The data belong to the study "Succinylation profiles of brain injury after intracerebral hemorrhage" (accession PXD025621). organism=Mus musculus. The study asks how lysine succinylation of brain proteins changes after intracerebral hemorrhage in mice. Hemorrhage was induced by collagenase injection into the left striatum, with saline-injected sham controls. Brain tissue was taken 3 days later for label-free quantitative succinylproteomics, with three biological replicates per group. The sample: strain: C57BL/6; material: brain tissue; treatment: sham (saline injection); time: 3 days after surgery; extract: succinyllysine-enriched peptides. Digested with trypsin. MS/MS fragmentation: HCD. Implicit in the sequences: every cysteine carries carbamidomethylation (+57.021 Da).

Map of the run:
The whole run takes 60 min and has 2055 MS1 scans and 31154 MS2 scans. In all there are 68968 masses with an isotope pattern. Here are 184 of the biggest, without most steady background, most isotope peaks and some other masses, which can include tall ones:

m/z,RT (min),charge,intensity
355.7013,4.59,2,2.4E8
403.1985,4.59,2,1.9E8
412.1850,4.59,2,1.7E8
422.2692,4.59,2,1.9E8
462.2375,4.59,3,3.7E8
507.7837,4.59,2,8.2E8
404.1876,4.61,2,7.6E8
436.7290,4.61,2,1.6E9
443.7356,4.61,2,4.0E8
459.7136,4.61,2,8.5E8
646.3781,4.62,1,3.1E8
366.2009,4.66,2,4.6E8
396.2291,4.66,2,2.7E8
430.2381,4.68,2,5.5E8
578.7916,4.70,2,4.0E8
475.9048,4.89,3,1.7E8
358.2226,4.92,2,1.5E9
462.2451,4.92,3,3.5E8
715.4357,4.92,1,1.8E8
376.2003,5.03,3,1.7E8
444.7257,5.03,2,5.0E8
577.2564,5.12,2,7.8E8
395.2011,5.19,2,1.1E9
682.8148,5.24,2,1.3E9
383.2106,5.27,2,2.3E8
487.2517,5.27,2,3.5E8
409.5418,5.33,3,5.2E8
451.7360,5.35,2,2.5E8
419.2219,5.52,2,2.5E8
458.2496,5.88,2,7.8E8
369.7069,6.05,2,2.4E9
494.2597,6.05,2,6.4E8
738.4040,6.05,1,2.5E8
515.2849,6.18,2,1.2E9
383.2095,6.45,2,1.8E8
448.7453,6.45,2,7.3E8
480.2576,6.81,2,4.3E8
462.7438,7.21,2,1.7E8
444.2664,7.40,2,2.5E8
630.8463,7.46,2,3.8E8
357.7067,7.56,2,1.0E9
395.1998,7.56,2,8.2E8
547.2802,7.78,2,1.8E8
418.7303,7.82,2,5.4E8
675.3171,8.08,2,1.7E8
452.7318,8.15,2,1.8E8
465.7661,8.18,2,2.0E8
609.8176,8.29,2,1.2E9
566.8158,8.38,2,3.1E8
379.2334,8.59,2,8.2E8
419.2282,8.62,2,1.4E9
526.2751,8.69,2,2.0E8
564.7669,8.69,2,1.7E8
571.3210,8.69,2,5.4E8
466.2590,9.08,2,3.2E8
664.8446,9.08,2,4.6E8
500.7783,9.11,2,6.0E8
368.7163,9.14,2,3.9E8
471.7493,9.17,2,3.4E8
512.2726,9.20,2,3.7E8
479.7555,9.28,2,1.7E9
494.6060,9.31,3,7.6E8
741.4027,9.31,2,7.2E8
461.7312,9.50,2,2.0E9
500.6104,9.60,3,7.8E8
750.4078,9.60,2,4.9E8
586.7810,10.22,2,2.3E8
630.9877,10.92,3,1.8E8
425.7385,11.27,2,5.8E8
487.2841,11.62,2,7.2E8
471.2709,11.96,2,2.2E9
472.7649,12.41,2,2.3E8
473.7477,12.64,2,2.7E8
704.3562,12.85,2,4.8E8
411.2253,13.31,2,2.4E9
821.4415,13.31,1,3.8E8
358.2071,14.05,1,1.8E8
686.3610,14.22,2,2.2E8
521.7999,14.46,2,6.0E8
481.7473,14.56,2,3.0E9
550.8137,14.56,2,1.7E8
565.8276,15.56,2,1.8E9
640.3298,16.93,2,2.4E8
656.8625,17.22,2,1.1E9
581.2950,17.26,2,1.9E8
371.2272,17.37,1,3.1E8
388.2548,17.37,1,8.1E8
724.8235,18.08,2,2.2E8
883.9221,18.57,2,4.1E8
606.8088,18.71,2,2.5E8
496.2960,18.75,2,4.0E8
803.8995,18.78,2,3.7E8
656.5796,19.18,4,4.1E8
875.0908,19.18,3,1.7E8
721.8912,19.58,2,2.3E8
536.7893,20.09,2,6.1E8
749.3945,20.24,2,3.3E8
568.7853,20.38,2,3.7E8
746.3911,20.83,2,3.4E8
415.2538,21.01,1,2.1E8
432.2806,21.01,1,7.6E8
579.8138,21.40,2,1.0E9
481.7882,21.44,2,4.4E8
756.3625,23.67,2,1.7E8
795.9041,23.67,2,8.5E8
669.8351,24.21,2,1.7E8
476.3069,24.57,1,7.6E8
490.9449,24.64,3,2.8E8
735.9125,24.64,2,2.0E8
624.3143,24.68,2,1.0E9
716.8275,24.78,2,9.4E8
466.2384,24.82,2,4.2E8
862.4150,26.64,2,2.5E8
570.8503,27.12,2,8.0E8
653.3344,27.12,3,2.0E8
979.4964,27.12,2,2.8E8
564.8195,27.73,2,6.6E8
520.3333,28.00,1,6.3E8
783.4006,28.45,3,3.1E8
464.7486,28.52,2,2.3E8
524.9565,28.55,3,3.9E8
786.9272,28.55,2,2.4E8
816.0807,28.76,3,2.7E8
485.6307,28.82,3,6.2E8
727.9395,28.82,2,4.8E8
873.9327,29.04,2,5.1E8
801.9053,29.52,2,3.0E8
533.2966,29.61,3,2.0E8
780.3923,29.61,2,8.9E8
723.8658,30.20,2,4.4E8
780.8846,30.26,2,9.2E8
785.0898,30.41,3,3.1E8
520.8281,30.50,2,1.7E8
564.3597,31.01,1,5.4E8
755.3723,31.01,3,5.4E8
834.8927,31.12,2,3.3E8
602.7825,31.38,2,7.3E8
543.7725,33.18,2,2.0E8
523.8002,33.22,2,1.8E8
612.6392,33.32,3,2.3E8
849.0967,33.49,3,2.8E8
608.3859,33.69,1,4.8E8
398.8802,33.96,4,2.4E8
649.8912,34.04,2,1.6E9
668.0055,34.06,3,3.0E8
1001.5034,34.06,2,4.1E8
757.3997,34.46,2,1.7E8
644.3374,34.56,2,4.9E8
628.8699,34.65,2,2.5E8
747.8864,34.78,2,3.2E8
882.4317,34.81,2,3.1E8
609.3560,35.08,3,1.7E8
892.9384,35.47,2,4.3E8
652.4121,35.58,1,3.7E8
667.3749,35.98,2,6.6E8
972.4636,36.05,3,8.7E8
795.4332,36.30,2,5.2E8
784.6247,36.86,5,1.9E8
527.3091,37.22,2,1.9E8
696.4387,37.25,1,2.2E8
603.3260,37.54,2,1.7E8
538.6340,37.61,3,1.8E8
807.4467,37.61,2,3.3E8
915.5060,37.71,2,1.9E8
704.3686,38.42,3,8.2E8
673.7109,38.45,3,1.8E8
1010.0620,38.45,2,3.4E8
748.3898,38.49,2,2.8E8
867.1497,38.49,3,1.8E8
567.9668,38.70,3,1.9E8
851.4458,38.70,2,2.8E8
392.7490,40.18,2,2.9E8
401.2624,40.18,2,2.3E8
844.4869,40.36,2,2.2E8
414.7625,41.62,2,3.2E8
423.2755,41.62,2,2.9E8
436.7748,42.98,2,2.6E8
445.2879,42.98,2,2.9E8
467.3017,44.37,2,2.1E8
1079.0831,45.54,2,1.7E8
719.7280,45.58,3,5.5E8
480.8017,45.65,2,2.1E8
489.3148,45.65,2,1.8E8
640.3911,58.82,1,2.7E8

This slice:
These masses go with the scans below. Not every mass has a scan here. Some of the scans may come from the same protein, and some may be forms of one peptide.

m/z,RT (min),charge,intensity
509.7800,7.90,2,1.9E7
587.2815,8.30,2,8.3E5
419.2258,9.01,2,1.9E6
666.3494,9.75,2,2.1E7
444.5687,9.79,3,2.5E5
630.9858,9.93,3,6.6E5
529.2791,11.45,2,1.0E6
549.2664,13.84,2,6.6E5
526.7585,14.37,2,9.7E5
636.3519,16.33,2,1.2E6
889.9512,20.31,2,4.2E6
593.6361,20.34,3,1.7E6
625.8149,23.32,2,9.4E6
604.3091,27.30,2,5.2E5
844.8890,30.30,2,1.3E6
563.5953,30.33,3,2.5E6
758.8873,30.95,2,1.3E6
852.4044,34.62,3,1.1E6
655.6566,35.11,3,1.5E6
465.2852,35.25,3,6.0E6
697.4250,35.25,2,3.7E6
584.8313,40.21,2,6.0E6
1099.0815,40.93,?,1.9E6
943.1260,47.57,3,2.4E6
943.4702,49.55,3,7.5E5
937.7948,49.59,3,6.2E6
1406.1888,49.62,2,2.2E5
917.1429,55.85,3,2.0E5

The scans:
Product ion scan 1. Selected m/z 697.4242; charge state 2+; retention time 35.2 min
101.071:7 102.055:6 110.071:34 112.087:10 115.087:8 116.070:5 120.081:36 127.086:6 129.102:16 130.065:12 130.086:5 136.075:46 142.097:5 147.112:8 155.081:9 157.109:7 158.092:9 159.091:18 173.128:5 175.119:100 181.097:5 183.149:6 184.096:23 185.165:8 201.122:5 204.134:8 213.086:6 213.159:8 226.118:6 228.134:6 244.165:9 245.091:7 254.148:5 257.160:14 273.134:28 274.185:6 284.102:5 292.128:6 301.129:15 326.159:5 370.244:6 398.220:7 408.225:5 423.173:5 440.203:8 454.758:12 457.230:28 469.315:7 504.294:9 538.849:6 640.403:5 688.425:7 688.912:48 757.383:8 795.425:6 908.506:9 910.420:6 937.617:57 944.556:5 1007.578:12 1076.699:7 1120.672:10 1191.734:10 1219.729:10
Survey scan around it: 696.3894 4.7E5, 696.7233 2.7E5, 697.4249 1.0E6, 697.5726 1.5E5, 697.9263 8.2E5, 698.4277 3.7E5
Sequences that fit: {"NWRPQLLVLVR": "99%"}
Source protein: Solute carrier family 12 member 5 (Slc12a5, Q91V14)
Peak identities:
ion	m/z
y1	175.119
y2	274.185
y8	937.617
y8++	469.315
y10++	640.403
b2	301.129
b3	457.230
b6	795.425
b6++	398.220
b7	908.506
b7++	454.758
b8	1007.578
b8++	504.294
b10	1219.729
y1-H2O	157.109
y1-NH3	158.092
y2-NH3	257.160
y3-NH3	370.244
y9-NH3	1076.699
y9-NH3++	538.849
b2-NH3	284.102
b3-NH3	440.203
a2	273.134
a10	1191.734
precursor-H2O++	688.425
precursor-NH3++	688.912
LV-CO internal	185.165
LV internal	213.159
PQ internal	226.118
imm. Q	101.071
imm. R-NH3	112.087
imm. W	159.091

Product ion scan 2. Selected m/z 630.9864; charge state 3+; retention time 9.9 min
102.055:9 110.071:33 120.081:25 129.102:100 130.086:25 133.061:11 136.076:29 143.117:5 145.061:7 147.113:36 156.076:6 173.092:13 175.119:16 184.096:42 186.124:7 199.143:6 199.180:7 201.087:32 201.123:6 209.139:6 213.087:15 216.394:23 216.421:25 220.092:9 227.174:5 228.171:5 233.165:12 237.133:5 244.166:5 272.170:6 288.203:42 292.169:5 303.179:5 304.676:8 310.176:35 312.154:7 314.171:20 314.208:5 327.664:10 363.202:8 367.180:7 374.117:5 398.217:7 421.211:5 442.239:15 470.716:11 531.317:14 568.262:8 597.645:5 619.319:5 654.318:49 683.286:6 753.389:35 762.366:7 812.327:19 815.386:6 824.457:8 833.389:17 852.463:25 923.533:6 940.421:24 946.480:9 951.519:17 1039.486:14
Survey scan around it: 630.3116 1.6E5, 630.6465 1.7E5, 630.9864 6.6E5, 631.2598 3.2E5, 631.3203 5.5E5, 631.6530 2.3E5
Sequences that fit: not identified

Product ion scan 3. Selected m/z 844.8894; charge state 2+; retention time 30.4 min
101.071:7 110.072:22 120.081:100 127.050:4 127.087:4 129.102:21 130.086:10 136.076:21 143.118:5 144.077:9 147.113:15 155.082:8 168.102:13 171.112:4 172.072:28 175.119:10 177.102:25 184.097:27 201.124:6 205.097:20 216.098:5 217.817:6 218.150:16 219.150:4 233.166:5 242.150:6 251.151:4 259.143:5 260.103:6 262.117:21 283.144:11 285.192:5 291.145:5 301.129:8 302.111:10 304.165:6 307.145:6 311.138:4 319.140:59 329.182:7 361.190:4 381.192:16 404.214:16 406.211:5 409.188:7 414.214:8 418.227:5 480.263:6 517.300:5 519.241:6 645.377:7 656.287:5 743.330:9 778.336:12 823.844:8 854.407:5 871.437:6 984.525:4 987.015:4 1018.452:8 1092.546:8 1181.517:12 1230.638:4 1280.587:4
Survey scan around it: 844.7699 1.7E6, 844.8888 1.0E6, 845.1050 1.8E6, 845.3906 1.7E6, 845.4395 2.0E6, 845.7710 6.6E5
Sequences that fit: {"GFGFVYFQSHDAADK": "98%"}
Source protein: Heterogeneous nuclear ribonucleoprotein A0 (Hnrnpa0, Q9CX86)
Peak identities:
ion	m/z
y1	147.113
y4	404.214
y5	519.241
y6	656.287
y7	743.330
y9	1018.452
y10	1181.517
y11	1280.587
b2	205.097
b3	262.117
b4	409.188
y1-H2O	129.102
y1-NH3	130.086
a2	177.102
a4	381.192
QS internal	216.098
YF-CO internal	283.144
GFV internal	304.165
YF internal	311.138
imm. Q	101.071
imm. H	110.072
imm. F	120.081
imm. Y	136.076

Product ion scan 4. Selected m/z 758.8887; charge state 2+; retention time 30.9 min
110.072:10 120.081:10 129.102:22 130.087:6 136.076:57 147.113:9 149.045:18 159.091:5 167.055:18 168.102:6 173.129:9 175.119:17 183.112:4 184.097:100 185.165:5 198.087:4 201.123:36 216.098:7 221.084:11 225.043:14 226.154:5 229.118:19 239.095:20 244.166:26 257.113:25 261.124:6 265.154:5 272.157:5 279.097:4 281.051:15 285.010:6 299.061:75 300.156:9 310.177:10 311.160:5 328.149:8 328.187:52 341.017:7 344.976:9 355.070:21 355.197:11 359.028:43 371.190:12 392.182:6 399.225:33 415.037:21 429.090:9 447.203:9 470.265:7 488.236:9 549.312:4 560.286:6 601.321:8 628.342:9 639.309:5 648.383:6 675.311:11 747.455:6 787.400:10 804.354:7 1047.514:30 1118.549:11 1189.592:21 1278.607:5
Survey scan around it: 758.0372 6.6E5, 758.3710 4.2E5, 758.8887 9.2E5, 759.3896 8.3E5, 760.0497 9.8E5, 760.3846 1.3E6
Sequences that fit: {"VK[+100.0160]AAPYWLDEPK": "99%"}
Source protein: Neurofascin (Nfasc, Q810U3)
Peak identities:
ion	m/z
y1	147.113
y2	244.166
y4	488.236
y5	601.321
y6	787.400
y8	1047.514
y9	1118.549
y10	1189.592
b2	328.187
b3	399.225
b4	470.265
y1-H2O	129.102
y1-NH3	130.087
y2-H2O	226.154
y3-H2O	355.197
b2-H2O	310.177
b2-NH3	311.160
K[+100.0160]AA internal	371.190
PYW internal	447.203
PYWL internal	560.286
PYWLD internal	675.311
PYWLDE internal	804.354
imm. Y	136.076
imm. W	159.091

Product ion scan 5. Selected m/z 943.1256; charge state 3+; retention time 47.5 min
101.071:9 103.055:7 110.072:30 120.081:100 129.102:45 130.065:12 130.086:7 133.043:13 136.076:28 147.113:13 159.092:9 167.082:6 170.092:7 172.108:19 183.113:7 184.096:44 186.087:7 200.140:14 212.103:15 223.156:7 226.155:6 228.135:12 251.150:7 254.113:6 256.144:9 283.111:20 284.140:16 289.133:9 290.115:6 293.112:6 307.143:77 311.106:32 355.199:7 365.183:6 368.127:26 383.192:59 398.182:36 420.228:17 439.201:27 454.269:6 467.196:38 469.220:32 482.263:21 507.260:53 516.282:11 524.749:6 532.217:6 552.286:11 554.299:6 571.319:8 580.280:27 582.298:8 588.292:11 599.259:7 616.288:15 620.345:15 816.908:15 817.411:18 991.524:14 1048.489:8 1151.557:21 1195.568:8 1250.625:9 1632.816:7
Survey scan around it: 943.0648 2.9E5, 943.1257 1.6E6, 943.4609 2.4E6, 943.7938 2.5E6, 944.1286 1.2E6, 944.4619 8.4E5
Sequences that fit: {"M[+15.9949]YGVLPWNAFPGK[+100.0160]VCGSNLLSICK": "99%"}
Source protein: Myelin proteolipid protein (Plp1, P60202)
Peak identities:
ion	m/z
y1	147.113
y2	307.143
y3	420.228
y4	507.260
y5	620.345
y9	991.524
y10	1151.557
y11	1250.625
y14	1632.816
y14++	816.908
b2	311.106
b3	368.127
b4	467.196
b5	580.280
b9	1048.489
b10	1195.568
y1-H2O	129.102
y1-NH3	130.086
y2-H2O	289.133
y2-NH3	290.115
b5-CH4SO	516.282
a2	283.111
a4	439.201
a5	552.286
NA internal	186.087
NL-CO internal	200.140
NL internal	228.135
PW-CO internal	256.144
PW internal	284.140
PGK[+100.0160] internal	383.192
PWN internal	398.182
PWNA internal	469.220
PGK[+100.0160]V internal	482.263
PWNAF internal	616.288
imm. F	120.081
imm. C(cam)	133.043
imm. Y	136.076
imm. W	159.092
y14++ isotope	817.411

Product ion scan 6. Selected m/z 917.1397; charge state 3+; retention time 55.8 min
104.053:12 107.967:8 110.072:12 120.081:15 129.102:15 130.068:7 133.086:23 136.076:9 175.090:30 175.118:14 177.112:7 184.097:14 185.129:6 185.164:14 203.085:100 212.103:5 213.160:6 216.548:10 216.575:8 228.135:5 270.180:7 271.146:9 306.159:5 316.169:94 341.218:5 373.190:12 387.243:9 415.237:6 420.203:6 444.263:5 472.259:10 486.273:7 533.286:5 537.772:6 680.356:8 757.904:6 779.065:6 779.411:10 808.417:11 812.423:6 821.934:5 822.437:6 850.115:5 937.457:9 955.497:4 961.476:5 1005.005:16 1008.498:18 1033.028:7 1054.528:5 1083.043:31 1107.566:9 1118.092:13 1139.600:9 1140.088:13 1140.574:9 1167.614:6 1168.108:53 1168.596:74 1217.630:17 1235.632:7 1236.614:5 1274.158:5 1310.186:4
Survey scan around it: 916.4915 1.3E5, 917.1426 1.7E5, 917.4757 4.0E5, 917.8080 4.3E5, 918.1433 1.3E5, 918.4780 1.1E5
Sequences that fit: {"KLMAMQRPGPYDRPGAGRGYNSIGR via the M+1 peak": "35%"}
Peak identities:
ion	m/z
y1	175.118
y11	1107.566
b4	444.263
y4-NH3	415.237
b14-H2O++	812.423
imm. M	104.053
imm. Y	136.076

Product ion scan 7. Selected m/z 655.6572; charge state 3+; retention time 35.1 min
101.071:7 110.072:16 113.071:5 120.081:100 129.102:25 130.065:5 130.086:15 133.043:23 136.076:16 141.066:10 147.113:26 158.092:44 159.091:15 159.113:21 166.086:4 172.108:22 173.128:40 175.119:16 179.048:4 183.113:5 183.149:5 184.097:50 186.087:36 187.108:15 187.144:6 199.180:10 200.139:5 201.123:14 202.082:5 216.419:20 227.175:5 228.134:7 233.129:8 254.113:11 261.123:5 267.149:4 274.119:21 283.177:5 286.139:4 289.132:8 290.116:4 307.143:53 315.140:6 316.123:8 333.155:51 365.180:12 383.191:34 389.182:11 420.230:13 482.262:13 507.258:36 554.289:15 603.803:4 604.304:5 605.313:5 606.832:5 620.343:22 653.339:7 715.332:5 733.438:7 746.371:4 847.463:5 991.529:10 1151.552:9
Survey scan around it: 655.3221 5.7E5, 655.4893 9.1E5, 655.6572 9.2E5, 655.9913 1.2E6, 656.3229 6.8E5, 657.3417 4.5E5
Compared with scan 5, the neutral mass is about 862.41 Da lighter. Recurring here: scan 5's y1, y2, y3, y4, y5, y9 and y10. Moved by the same mass: scan 5's b9 to 186.087 (b2 here), b10 to 333.155 (b3 here).
Sequences that fit: {"NAFPGK[+100.0160]VCGSNLLSICK": "90%"}
Source protein: Myelin proteolipid protein (Plp1, P60202)
Peak identities:
ion	m/z
y1	147.113
y2	307.143
y3	420.230
y4	507.258
y5	620.343
y7	847.463
y9	991.529
y10	1151.552
b2	186.087
b3	333.155
y1-H2O	129.102
y1-NH3	130.086
y2-H2O	289.132
y2-NH3	290.116
a2	158.092
LS-CO internal	173.128
LS-H2O internal	183.113
LL-CO internal	199.180
NL-CO internal	200.139
LS internal	201.123
SN internal	202.082
LL internal	227.175
NL internal	228.134
IC internal	274.119
GK[+100.0160] internal	286.139
PGK[+100.0160] internal	383.191
PGK[+100.0160]V internal	482.262
imm. F	120.081
imm. C(cam)	133.043

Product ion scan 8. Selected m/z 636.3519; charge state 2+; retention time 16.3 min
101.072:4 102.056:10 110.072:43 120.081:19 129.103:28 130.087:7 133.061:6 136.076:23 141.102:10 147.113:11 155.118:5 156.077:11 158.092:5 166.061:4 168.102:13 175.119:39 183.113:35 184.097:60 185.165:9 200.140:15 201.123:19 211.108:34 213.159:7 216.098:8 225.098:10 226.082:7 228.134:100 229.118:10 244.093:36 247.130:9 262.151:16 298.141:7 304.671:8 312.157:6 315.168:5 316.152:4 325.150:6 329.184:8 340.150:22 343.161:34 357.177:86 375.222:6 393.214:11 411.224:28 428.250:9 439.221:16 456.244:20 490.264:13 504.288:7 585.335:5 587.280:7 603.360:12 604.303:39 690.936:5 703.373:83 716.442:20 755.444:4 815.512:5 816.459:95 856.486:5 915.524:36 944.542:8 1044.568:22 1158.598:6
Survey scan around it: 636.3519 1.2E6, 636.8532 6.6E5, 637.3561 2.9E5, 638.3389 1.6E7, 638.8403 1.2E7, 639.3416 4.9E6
Sequences that fit: {"LNEVIVNK[+100.0160]SR": "99%"}
Source protein: Solute carrier family 12 member 5 (Slc12a5, Q91V14)
Peak identities:
ion	m/z
y1	175.119
y2	262.151
y3	490.264
y4	604.303
y5	703.373
y6	816.459
y7	915.524
y8	1044.568
b2	228.134
b3	357.177
b4	456.244
y1-NH3	158.092
y4-NH3	587.280
b2-NH3	211.108
b3-NH3	340.150
b4-NH3	439.221
a2	200.140
a3	329.184
a4	428.250
VI-CO internal	185.165
EV-CO internal	201.123
VI internal	213.159
NE-CO internal	216.098
NE-H2O internal	226.082
EV internal	229.118
NE internal	244.093
K[+100.0160]S-H2O internal	298.141
NK[+100.0160]-CO internal	315.168
K[+100.0160]S internal	316.152
NK[+100.0160] internal	343.161
imm. E	102.056

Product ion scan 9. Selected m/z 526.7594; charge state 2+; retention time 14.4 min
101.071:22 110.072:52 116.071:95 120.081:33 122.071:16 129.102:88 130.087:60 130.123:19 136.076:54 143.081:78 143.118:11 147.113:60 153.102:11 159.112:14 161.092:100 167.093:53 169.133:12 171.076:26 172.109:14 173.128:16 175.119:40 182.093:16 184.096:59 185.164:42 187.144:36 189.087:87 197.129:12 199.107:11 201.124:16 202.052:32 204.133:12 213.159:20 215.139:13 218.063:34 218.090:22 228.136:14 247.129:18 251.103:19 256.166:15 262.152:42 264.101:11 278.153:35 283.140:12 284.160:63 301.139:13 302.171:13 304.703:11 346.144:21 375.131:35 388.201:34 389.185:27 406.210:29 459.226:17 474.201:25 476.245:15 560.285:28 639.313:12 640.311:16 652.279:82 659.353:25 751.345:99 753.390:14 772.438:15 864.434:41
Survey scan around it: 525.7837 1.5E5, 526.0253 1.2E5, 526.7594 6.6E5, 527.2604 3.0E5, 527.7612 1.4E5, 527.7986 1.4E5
Sequences that fit: unknown

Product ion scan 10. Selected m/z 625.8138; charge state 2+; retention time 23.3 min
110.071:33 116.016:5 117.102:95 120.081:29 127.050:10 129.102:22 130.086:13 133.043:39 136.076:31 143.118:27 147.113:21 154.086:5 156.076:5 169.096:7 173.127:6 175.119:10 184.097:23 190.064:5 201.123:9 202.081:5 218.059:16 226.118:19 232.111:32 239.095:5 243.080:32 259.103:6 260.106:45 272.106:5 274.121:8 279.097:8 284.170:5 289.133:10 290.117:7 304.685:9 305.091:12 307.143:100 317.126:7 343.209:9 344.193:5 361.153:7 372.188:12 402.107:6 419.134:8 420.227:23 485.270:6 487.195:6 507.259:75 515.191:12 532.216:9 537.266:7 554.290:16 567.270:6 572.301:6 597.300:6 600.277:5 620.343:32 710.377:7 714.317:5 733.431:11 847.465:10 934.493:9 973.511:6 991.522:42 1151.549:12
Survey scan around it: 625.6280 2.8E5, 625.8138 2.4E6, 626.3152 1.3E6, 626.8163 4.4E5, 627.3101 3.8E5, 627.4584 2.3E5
Against scan 7, this peptide measures about 714.34 Da lighter. The peaks in common include scan 7's y1, y2, y3, y4, y5, y7, y9 and y10.
Sequences that fit: {"VCGSNLLSICK": "99%"}
Source protein: Myelin proteolipid protein (Plp1, P60202)
Peak identities:
ion	m/z
y1	147.113
y2	307.143
y3	420.227
y4	507.259
y5	620.343
y6	733.431
y7	847.465
y8	934.493
y9	991.522
y10	1151.549
b2	260.106
b3	317.126
y1-H2O	129.102
y1-NH3	130.086
y2-NH3	290.117
y9-H2O	973.511
y10-H2O++	567.270
a2	232.111
a3	289.133
LS-CO internal	173.127
CG-CO internal	190.064
LS internal	201.123
SN internal	202.081
CG internal	218.059
GSN internal	259.103
IC internal	274.121
CGS internal	305.091
SIC internal	361.153
GSNL internal	372.188
CGSN internal	419.134
imm. C(cam)	133.043

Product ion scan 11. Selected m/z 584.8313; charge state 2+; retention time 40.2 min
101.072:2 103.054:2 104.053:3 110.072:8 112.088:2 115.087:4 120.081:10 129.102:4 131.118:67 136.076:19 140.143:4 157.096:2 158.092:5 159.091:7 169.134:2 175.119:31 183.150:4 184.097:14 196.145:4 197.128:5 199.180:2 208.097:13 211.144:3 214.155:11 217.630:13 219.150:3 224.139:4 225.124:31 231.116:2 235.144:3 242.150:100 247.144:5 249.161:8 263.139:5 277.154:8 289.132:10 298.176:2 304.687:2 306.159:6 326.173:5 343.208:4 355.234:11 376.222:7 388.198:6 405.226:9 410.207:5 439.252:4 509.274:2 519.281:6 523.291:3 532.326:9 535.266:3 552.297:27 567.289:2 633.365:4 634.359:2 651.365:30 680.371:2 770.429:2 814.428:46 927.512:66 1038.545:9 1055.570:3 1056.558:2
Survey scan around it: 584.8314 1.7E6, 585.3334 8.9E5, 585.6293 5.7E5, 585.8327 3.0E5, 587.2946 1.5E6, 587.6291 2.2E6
Sequences that fit: {"LQLYVFVMR": "99%"}
Source protein: Calcium-dependent secretion activator 1 (Cadps, Q80TJ1)
Peak identities:
ion	m/z
y1	175.119
y2	306.159
y3	405.226
y4	552.297
y5	651.365
y6	814.428
y7	927.512
y8	1055.570
b2	242.150
b3	355.234
y1-NH3	158.092
y2-NH3	289.132
y3-NH3	388.198
y4-NH3	535.266
y8-NH3	1038.545
b2-H2O	224.139
b2-NH3	225.124
a2	214.155
VF-CO internal	219.150
VM internal	231.116
YV-CO internal	235.144
VF internal	247.144
LY-CO internal	249.161
YV internal	263.139
LY internal	277.154
LYV internal	376.222
YVF internal	410.207
YVFV internal	509.274
LYVF internal	523.291
imm. Q	101.072
imm. M	104.053
imm. R-NH3	112.088
imm. F	120.081
imm. Y	136.076

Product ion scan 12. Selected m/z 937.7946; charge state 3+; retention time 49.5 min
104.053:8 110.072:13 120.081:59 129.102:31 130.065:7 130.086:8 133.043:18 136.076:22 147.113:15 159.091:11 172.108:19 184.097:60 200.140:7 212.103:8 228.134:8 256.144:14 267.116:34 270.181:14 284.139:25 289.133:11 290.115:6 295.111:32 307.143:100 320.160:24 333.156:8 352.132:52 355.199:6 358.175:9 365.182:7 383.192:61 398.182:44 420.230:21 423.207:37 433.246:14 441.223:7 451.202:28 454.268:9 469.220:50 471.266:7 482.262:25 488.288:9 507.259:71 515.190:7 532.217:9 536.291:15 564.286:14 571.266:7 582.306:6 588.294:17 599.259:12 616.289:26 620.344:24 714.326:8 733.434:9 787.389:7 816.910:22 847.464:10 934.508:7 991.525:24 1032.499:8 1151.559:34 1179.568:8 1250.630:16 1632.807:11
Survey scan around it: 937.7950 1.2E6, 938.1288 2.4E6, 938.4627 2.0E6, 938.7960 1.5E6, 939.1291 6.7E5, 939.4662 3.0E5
Against scan 5, this peptide measures about 15.99 Da lighter. Recurring here: scan 5's y3, y4, y5, y9, y10, y11, y14 and y14++. Shifted by that mass: scan 5's b2 to 295.111, b3 to 352.132, b4 to 451.202, b5 to 564.286, b9 to 1032.499.
Sequences that fit: {"MYGVLPWNAFPGK[+100.0160]VCGSNLLSICK": "99%"}
Source protein: Myelin proteolipid protein (Plp1, P60202)
Peak identities:
ion	m/z
y1	147.113
y2	307.143
y3	420.230
y4	507.259
y5	620.344
y6	733.434
y7	847.464
y8	934.508
y9	991.525
y10	1151.559
y11	1250.630
y14	1632.807
y14++	816.910
b2	295.111
b3	352.132
b4	451.202
b5	564.286
b9	1032.499
b10	1179.568
y1-H2O	129.102
y1-NH3	130.086
y2-H2O	289.133
y2-NH3	290.115
a2	267.116
a4	423.207
a5	536.291
NL-CO internal	200.140
NL internal	228.134
PW-CO internal	256.144
GVL internal	270.181
PW internal	284.139
YGV internal	320.160
NAF internal	333.156
PGK[+100.0160] internal	383.192
PWN internal	398.182
YGVL internal	433.246
PWNA internal	469.220
PGK[+100.0160]V internal	482.262
PWNAF internal	616.289
imm. M	104.053
imm. F	120.081
imm. C(cam)	133.043
imm. Y	136.076
imm. W	159.091

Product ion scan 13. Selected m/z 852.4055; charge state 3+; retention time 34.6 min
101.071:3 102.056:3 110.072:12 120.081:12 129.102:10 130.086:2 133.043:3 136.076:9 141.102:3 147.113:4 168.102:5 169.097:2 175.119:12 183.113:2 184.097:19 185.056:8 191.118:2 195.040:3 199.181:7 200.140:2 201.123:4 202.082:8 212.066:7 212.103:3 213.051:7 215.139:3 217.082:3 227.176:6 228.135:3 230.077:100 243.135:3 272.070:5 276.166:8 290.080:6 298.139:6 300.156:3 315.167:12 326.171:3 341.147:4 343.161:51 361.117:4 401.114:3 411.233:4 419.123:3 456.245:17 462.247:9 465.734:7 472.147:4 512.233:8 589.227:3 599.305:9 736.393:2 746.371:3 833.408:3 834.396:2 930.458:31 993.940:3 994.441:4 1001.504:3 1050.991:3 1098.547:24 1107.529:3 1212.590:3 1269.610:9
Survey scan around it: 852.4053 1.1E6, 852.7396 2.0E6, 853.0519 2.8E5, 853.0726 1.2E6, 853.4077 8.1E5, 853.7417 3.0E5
Sequences that fit: {"DNILIECEAK[+100.0160]GNPAPSFHWTR": "99%"}
Source protein: Neurofascin (Nfasc, Q810U3)
Peak identities:
ion	m/z
y1	175.119
y2	276.166
y3	462.247
y4	599.305
y4++	300.156
y5	746.371
y6	833.408
y7	930.458
y7++	465.734
y8	1001.504
y9	1098.547
y10	1212.590
y11	1269.610
y16++	993.940
b2	230.077
b3	343.161
b4	456.245
b2-H2O	212.066
b2-NH3	213.051
a2	202.082
a3	315.167
PA-CO internal	141.102
PA internal	169.097
IL-CO internal	199.181
NI-CO internal	200.140
NP internal	212.103
IE-CO internal	215.139
IL internal	227.176
NI internal	228.135
IE internal	243.135
EC-H2O internal	272.070
EC internal	290.080
CEA internal	361.117
ECE-H2O internal	401.114
ECE internal	419.123
CEAK[+100.0160] internal	589.227
imm. E	102.056
imm. H	110.072
imm. F	120.081
imm. C(cam)	133.043
y16++ isotope	994.441

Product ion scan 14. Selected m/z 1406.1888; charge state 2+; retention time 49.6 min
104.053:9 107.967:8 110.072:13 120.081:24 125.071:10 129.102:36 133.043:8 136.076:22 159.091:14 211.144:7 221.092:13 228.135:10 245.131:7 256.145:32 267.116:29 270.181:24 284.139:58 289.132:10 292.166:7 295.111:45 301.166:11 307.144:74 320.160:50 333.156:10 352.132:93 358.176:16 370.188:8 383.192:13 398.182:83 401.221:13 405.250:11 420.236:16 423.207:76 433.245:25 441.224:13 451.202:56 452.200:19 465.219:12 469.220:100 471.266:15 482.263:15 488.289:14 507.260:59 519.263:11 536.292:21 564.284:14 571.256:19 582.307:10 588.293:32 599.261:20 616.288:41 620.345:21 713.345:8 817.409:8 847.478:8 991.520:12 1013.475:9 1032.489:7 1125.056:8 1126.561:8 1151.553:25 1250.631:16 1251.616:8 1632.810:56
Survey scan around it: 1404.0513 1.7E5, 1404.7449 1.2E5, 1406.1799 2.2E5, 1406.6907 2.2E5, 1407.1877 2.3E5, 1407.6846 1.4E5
Same neutral mass as scan 12, in a different charge state and at about the same time. The peaks in common include that scan's y2, y4, y5, y7, y9, y10, y11 and y14.
Sequences that fit: {"MYGVLPWNAFPGK[+100.0160]VCGSNLLSICK": "99%"}
Source protein: Myelin proteolipid protein (Plp1, P60202)
Peak identities:
ion	m/z
y2	307.144
y4	507.260
y5	620.345
y7	847.478
y9	991.520
y10	1151.553
y11	1250.631
y14	1632.810
b2	295.111
b3	352.132
b4	451.202
b5	564.284
b9	1032.489
y1-H2O	129.102
y2-H2O	289.132
a2	267.116
a4	423.207
a5	536.292
GVL internal	270.181
YGV internal	320.160
NAF internal	333.156
PGK[+100.0160] internal	383.192
PWN internal	398.182
YGVL internal	433.245
PWNA internal	469.220
PGK[+100.0160]V internal	482.263
PWNAF internal	616.288
PWNAFP internal	713.345
imm. M	104.053
imm. F	120.081
imm. C(cam)	133.043
imm. Y	136.076
imm. W	159.091

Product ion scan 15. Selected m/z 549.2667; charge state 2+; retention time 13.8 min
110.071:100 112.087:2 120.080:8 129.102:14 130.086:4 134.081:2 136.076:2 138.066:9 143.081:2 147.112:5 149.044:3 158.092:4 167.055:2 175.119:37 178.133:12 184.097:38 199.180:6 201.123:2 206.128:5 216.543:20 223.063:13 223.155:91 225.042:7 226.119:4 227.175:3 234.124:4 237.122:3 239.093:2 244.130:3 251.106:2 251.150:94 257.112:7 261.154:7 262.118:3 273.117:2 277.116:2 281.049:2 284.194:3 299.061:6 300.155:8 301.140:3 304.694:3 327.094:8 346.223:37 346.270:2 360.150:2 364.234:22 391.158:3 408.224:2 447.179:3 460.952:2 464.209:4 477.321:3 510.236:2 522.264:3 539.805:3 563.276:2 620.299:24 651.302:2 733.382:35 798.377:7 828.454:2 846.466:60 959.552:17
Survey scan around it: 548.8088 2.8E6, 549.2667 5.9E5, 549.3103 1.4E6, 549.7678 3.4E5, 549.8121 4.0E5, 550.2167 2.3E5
Sequences that fit: {"AK[+100.0160]FENFNK": "90%"}
Source protein: Neurofascin (Nfasc, Q810U3)
Peak identities:
ion	m/z
y1	147.112
y2	261.154
y3	408.224
y4	522.264
y5	651.302
y6	798.377
b2	300.155
y1-H2O	129.102
y1-NH3	130.086
y2-NH3	244.130
imm. F	120.080
Likely interfering peptide: HLIIGVSSDR, 2+, precursor 548.81. Ions: y1 175.119, b2 251.150, b3 364.234, y4 464.209, y5 563.276, y6 620.299, y7 733.382, y8 846.466, y9 959.552

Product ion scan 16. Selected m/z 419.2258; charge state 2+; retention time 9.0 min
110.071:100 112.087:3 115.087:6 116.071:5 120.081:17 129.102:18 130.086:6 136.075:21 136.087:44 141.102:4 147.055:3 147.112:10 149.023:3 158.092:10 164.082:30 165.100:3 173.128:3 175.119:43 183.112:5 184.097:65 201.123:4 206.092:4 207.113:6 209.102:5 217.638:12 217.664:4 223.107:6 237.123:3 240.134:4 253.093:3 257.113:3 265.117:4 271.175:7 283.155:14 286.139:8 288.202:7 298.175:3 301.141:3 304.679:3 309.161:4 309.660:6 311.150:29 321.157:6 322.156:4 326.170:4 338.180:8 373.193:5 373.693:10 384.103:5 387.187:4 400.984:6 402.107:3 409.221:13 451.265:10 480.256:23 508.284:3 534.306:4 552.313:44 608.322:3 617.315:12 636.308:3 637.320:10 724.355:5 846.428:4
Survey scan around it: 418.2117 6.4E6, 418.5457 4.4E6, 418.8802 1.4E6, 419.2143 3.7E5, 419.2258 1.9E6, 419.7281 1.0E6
Sequences that fit: {"LSGELYR": "80%"}
Source protein: Galactosylceramide sulfotransferase (Gal3st1, Q9JHE4), if the peptide is right
Peak identities:
ion	m/z
y1	175.119
y2	338.180
y3	451.265
y5	637.320
y6	724.355
b2	201.123
b4	387.187
y1-NH3	158.092
y2-NH3	321.157
b2-H2O	183.112
b3-H2O	240.134
a2	173.128
imm. R-NH3	112.087
imm. Y	136.075

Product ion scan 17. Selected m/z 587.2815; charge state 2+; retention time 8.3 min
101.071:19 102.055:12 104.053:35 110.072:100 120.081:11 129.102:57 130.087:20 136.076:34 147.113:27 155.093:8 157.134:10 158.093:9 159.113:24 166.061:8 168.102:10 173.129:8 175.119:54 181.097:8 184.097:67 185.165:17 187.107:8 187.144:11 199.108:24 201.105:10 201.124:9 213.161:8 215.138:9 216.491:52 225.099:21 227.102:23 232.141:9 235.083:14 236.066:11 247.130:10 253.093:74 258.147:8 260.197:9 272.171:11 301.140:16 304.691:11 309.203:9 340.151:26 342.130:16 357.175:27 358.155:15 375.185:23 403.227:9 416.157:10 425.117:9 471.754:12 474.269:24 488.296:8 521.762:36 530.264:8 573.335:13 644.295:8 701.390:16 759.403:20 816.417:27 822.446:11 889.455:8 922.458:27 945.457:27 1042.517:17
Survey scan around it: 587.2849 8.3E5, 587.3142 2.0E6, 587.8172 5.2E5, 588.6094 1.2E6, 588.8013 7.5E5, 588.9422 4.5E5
Sequences that fit: {"MPEDQVAK[+100.0160]R": "99%"}
Source protein: Neurofascin (Nfasc, Q810U3)
Peak identities:
ion	m/z
y1	175.119
y2	403.227
y3	474.269
y4	573.335
y5	701.390
y6	816.417
y7	945.457
y8	1042.517
y8++	521.762
y1-NH3	158.093
a2	201.105
PED internal	342.130
imm. Q	101.071
imm. E	102.055
imm. M	104.053

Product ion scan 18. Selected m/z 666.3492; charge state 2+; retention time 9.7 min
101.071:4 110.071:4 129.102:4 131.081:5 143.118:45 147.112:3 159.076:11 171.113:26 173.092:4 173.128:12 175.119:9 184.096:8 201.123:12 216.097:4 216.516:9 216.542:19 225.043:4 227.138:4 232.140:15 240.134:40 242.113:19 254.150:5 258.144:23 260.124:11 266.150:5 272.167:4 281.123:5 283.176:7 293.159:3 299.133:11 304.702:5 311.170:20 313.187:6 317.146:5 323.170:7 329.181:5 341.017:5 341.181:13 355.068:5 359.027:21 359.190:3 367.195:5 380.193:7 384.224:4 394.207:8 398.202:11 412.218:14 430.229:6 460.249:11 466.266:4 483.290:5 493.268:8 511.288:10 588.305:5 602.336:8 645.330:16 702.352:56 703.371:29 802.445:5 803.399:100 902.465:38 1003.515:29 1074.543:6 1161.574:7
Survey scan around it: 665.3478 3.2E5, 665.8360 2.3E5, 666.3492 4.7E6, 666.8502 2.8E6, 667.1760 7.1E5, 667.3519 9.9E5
Sequences that fit: {"GLSATVTGGQK[+100.0160]GR": "99%"}
Source protein: Myelin proteolipid protein (Plp1, P60202)
Peak identities:
ion	m/z
y1	175.119
y2	232.140
y3	460.249
y4	588.305
y5	645.330
y6	702.352
y7	803.399
y8	902.465
y9	1003.515
y10	1074.543
y11	1161.574
b2	171.113
b3	258.144
b4	329.181
b5	430.229
b3-H2O	240.134
b4-H2O	311.170
b5-H2O	412.218
b6-H2O	511.288
a2	143.118
SA-CO internal	131.081
SA internal	159.076
AT internal	173.092
LS-CO internal	173.128
LS internal	201.123
TGG internal	216.097
SAT-H2O internal	242.113
SAT internal	260.124
SATV internal	359.190
imm. Q	101.071

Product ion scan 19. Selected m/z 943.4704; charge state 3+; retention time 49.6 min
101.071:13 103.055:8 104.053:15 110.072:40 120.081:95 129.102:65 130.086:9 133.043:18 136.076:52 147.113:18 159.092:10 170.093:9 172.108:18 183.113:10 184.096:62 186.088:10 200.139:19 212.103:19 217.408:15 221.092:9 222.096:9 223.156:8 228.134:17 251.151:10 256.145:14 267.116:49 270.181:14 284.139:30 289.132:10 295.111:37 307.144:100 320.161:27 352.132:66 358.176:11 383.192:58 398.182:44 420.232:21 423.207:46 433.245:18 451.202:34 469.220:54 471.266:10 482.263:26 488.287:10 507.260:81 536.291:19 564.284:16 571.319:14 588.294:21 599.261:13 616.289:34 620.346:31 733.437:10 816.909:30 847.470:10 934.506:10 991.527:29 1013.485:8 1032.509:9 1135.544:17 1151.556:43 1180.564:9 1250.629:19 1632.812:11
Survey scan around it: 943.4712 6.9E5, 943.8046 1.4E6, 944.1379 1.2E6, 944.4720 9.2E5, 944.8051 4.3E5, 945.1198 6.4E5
Sequences that fit: {"MYGVLPW[+15.9949]NAFPGK[+100.0160]VCGSNLLSICK via the M+1 peak": "65%", "MYGVLP[+15.9949]WNAFPGK[+100.0160]VCGSNLLSICK via the M+1 peak": "15%", "MYGVLPWNAFP[+15.9949]GK[+100.0160]VCGSNLLSICK via the M+1 peak": "10%"}
Positional isomers that this scan does not fully resolve.
Source protein: Myelin proteolipid protein (Plp1, P60202)
Peak identities (first sequence):
ion	m/z
y1	147.113
y2	307.144
y3	420.232
y4	507.260
y5	620.346
y7	847.470
y8	934.506
y9	991.527
y10	1151.556
y11	1250.629
y14	1632.812
y14++	816.909
b2	295.111
b3	352.132
b4	451.202
b5	564.284
y1-H2O	129.102
y1-NH3	130.086
y2-H2O	289.132
y20-NH3++	1180.564
a2	267.116
a4	423.207
a5	536.291
NA internal	186.088
NL-CO internal	200.139
YG internal	221.092
NL internal	228.134
GVL internal	270.181
YGV internal	320.161
PGK[+100.0160] internal	383.192
YGVL internal	433.245
PGK[+100.0160]V internal	482.263
imm. M	104.053
imm. F	120.081
imm. C(cam)	133.043
imm. Y	136.076
imm. W	159.092

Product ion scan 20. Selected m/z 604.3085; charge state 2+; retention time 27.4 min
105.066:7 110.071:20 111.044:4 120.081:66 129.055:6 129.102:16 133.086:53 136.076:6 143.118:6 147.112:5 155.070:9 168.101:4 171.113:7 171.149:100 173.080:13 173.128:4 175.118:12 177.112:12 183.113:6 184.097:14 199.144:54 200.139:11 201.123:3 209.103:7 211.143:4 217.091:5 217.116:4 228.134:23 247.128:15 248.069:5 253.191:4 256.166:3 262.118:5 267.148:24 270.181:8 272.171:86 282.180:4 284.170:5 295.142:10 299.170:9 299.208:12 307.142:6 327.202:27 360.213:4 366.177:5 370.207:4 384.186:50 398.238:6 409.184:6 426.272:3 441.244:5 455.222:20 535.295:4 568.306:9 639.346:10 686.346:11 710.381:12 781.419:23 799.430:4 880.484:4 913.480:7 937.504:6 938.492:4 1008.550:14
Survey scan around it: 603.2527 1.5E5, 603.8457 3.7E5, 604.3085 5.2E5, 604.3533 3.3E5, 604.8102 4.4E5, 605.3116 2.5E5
Sequences that fit: {"FFNIAK[+100.0160]DPR": "98%"}
Source protein: Neurofascin (Nfasc, Q810U3)
Peak identities:
ion	m/z
y1	175.118
y2	272.171
y5	686.346
y6	799.430
y7	913.480
b2	295.142
b3	409.184
y6-H2O	781.419
a2	267.148
NIA internal	299.170
imm. F	120.081

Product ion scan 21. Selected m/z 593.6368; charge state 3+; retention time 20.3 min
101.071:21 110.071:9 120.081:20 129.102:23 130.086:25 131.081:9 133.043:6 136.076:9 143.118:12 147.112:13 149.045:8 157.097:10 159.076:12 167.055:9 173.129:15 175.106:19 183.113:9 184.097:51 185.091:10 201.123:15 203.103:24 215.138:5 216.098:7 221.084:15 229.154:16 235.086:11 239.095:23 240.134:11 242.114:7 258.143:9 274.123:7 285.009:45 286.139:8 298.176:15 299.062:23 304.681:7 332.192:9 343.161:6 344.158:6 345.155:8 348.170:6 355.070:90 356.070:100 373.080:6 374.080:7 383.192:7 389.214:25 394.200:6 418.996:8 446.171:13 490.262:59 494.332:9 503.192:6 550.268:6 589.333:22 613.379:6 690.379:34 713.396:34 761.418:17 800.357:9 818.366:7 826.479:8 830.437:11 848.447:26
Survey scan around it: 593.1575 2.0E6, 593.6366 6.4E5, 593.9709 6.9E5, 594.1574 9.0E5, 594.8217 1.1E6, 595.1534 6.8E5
Sequences that fit: {"TTICGK[+100.0160]GLSATVTGGQK": "99%"}
Source protein: Myelin proteolipid protein (Plp1, P60202)
Peak identities:
ion	m/z
y1	147.112
y3	332.192
y4	389.214
y5	490.262
y6	589.333
y7	690.379
y8	761.418
y9	848.447
b2	203.103
b7	818.366
y1-H2O	129.102
y1-NH3	130.086
y2-NH3	258.143
y9-H2O	830.437
b2-H2O	185.091
b3-H2O	298.176
b7-H2O	800.357
a2	175.106
TGG internal	216.098
GK[+100.0160]G internal	343.161
TGGQ internal	344.158
CGK[+100.0160] internal	446.171
CGK[+100.0160]G internal	503.192
imm. Q	101.071
imm. C(cam)	133.043

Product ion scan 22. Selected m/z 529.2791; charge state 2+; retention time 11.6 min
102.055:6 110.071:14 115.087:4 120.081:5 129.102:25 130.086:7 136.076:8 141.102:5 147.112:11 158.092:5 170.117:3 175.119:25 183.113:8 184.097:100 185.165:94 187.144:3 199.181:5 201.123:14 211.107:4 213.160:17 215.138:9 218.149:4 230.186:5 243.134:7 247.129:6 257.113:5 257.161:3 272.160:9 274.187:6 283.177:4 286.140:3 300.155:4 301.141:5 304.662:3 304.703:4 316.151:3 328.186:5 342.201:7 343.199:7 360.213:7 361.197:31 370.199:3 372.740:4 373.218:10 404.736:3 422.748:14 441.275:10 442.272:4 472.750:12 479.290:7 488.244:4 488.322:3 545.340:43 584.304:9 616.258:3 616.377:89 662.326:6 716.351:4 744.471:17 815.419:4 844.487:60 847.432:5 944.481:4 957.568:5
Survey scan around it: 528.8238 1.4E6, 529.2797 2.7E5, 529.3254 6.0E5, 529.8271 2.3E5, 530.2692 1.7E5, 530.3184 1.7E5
Sequences that fit: {"LEVK[+100.0160]DPTR": "90%"}
Source protein: Neurofascin (Nfasc, Q810U3)
Peak identities:
ion	m/z
y1	175.119
y3	373.218
y4	488.244
y5	716.351
y6	815.419
y7	944.481
b2	243.134
b3	342.201
y1-NH3	158.092
a2	215.138
imm. E	102.055

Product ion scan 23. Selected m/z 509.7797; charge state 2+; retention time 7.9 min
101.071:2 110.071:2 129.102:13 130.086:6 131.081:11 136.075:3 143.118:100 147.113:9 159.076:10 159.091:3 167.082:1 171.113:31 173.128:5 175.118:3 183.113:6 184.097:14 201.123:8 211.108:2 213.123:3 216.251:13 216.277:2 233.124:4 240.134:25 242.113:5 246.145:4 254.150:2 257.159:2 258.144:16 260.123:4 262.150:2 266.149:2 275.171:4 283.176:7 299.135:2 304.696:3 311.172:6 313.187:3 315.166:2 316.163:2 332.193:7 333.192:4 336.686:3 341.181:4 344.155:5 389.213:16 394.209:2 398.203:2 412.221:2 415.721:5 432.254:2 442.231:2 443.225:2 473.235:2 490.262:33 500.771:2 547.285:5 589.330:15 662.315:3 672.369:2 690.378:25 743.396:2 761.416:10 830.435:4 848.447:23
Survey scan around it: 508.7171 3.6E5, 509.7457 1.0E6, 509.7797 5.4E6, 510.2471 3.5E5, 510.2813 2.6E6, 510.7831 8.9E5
Compared with scan 18, this peptide measures about 313.14 Da lighter. Shared peaks include that scan's b2 and b3. Moved by the same mass: that scan's y3 to 147.113 (y1 here), y4 to 275.171 (y2 here), y5 to 332.193 (y3 here), y6 to 389.213 (y4 here), y7 to 490.262 (y5 here).
Sequences that fit: {"GLSATVTGGQK": "99%"}
Source protein: Myelin proteolipid protein (Plp1, P60202)
Peak identities:
ion	m/z
y1	147.113
y2	275.171
y3	332.193
y4	389.213
y5	490.262
y6	589.330
y7	690.378
y8	761.416
y9	848.447
b2	171.113
b3	258.144
y1-H2O	129.102
y1-NH3	130.086
y2-H2O	257.159
y3-NH3	315.166
y5-NH3	473.235
y7-H2O	672.369
y7-H2O++	336.686
y8-H2O	743.396
y9-H2O	830.435
y9-H2O++	415.721
b3-H2O	240.134
b4-H2O	311.172
b5-H2O	412.221
a2	143.118
precursor-H2O++	500.771
SA-CO internal	131.081
SA internal	159.076
LS-CO internal	173.128
LS-H2O internal	183.113
LS internal	201.123
SAT-H2O internal	242.113
SAT internal	260.123
TGGQ internal	344.155
imm. Q	101.071

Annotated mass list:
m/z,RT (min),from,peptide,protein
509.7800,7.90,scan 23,GLSATVTGGQK,Plp1
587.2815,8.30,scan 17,MPEDQVAK[+100.0160]R,Nfasc
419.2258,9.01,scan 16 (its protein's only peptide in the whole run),LSGELYR (uncertain),"Gal3st1, if the peptide is right (rests on one peptide)"
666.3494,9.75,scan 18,GLSATVTGGQK[+100.0160]GR,Plp1
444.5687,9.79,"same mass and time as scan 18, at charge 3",GLSATVTGGQK[+100.0160]GR,Plp1
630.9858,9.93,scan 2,not assigned,-
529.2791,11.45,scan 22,LEVK[+100.0160]DPTR,Nfasc
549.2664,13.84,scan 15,AK[+100.0160]FENFNK,Nfasc
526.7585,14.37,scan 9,not assigned,-
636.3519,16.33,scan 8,LNEVIVNK[+100.0160]SR,Slc12a5
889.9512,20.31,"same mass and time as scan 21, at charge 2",TTICGK[+100.0160]GLSATVTGGQK,Plp1
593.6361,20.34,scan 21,TTICGK[+100.0160]GLSATVTGGQK,Plp1
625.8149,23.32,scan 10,VCGSNLLSICK,Plp1
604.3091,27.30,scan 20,FFNIAK[+100.0160]DPR,Nfasc
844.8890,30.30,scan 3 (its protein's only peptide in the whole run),GFGFVYFQSHDAADK,Hnrnpa0 (rests on one peptide)
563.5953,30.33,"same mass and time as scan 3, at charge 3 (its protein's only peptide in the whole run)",GFGFVYFQSHDAADK,Hnrnpa0 (rests on one peptide)
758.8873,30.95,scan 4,VK[+100.0160]AAPYWLDEPK,Nfasc
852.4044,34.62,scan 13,DNILIECEAK[+100.0160]GNPAPSFHWTR,Nfasc
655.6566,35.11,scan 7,NAFPGK[+100.0160]VCGSNLLSICK,Plp1
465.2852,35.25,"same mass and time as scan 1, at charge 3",NWRPQLLVLVR,Slc12a5
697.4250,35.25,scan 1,NWRPQLLVLVR,Slc12a5
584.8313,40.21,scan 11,LQLYVFVMR,Cadps
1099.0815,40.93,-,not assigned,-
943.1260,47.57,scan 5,M[+15.9949]YGVLPWNAFPGK[+100.0160]VCGSNLLSICK,Plp1
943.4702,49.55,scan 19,MYGVLPW[+15.9949]NAFPGK[+100.0160]VCGSNLLSICK via the M+1 peak (site uncertain),Plp1
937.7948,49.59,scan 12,MYGVLPWNAFPGK[+100.0160]VCGSNLLSICK,Plp1
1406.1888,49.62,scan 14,MYGVLPWNAFPGK[+100.0160]VCGSNLLSICK,Plp1
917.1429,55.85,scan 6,KLMAMQRPGPYDRPGAGRGYNSIGR via the M+1 peak (only a guess),-

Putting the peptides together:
- Scans 1 and 8: 2 peptides of Solute carrier family 12 member 5 (Slc12a5, Q91V14). These scans cover residues 692-702 and 1078-1087 of its 1138 residues.
- Scans 4, 13, 15, 17, 20 and 22: 6 peptides of Neurofascin (Nfasc, Q810U3). These scans cover residues 57-77, 81-89, 292-299, 333-344, 516-523 and 527-535 of its 1240 residues.
- Scans 5, 7, 10, 12, 14, 18, 19, 21 and 23: 6 peptides of Myelin proteolipid protein (Plp1, P60202). These scans cover residues 106-124 and 206-229 of its 277 residues.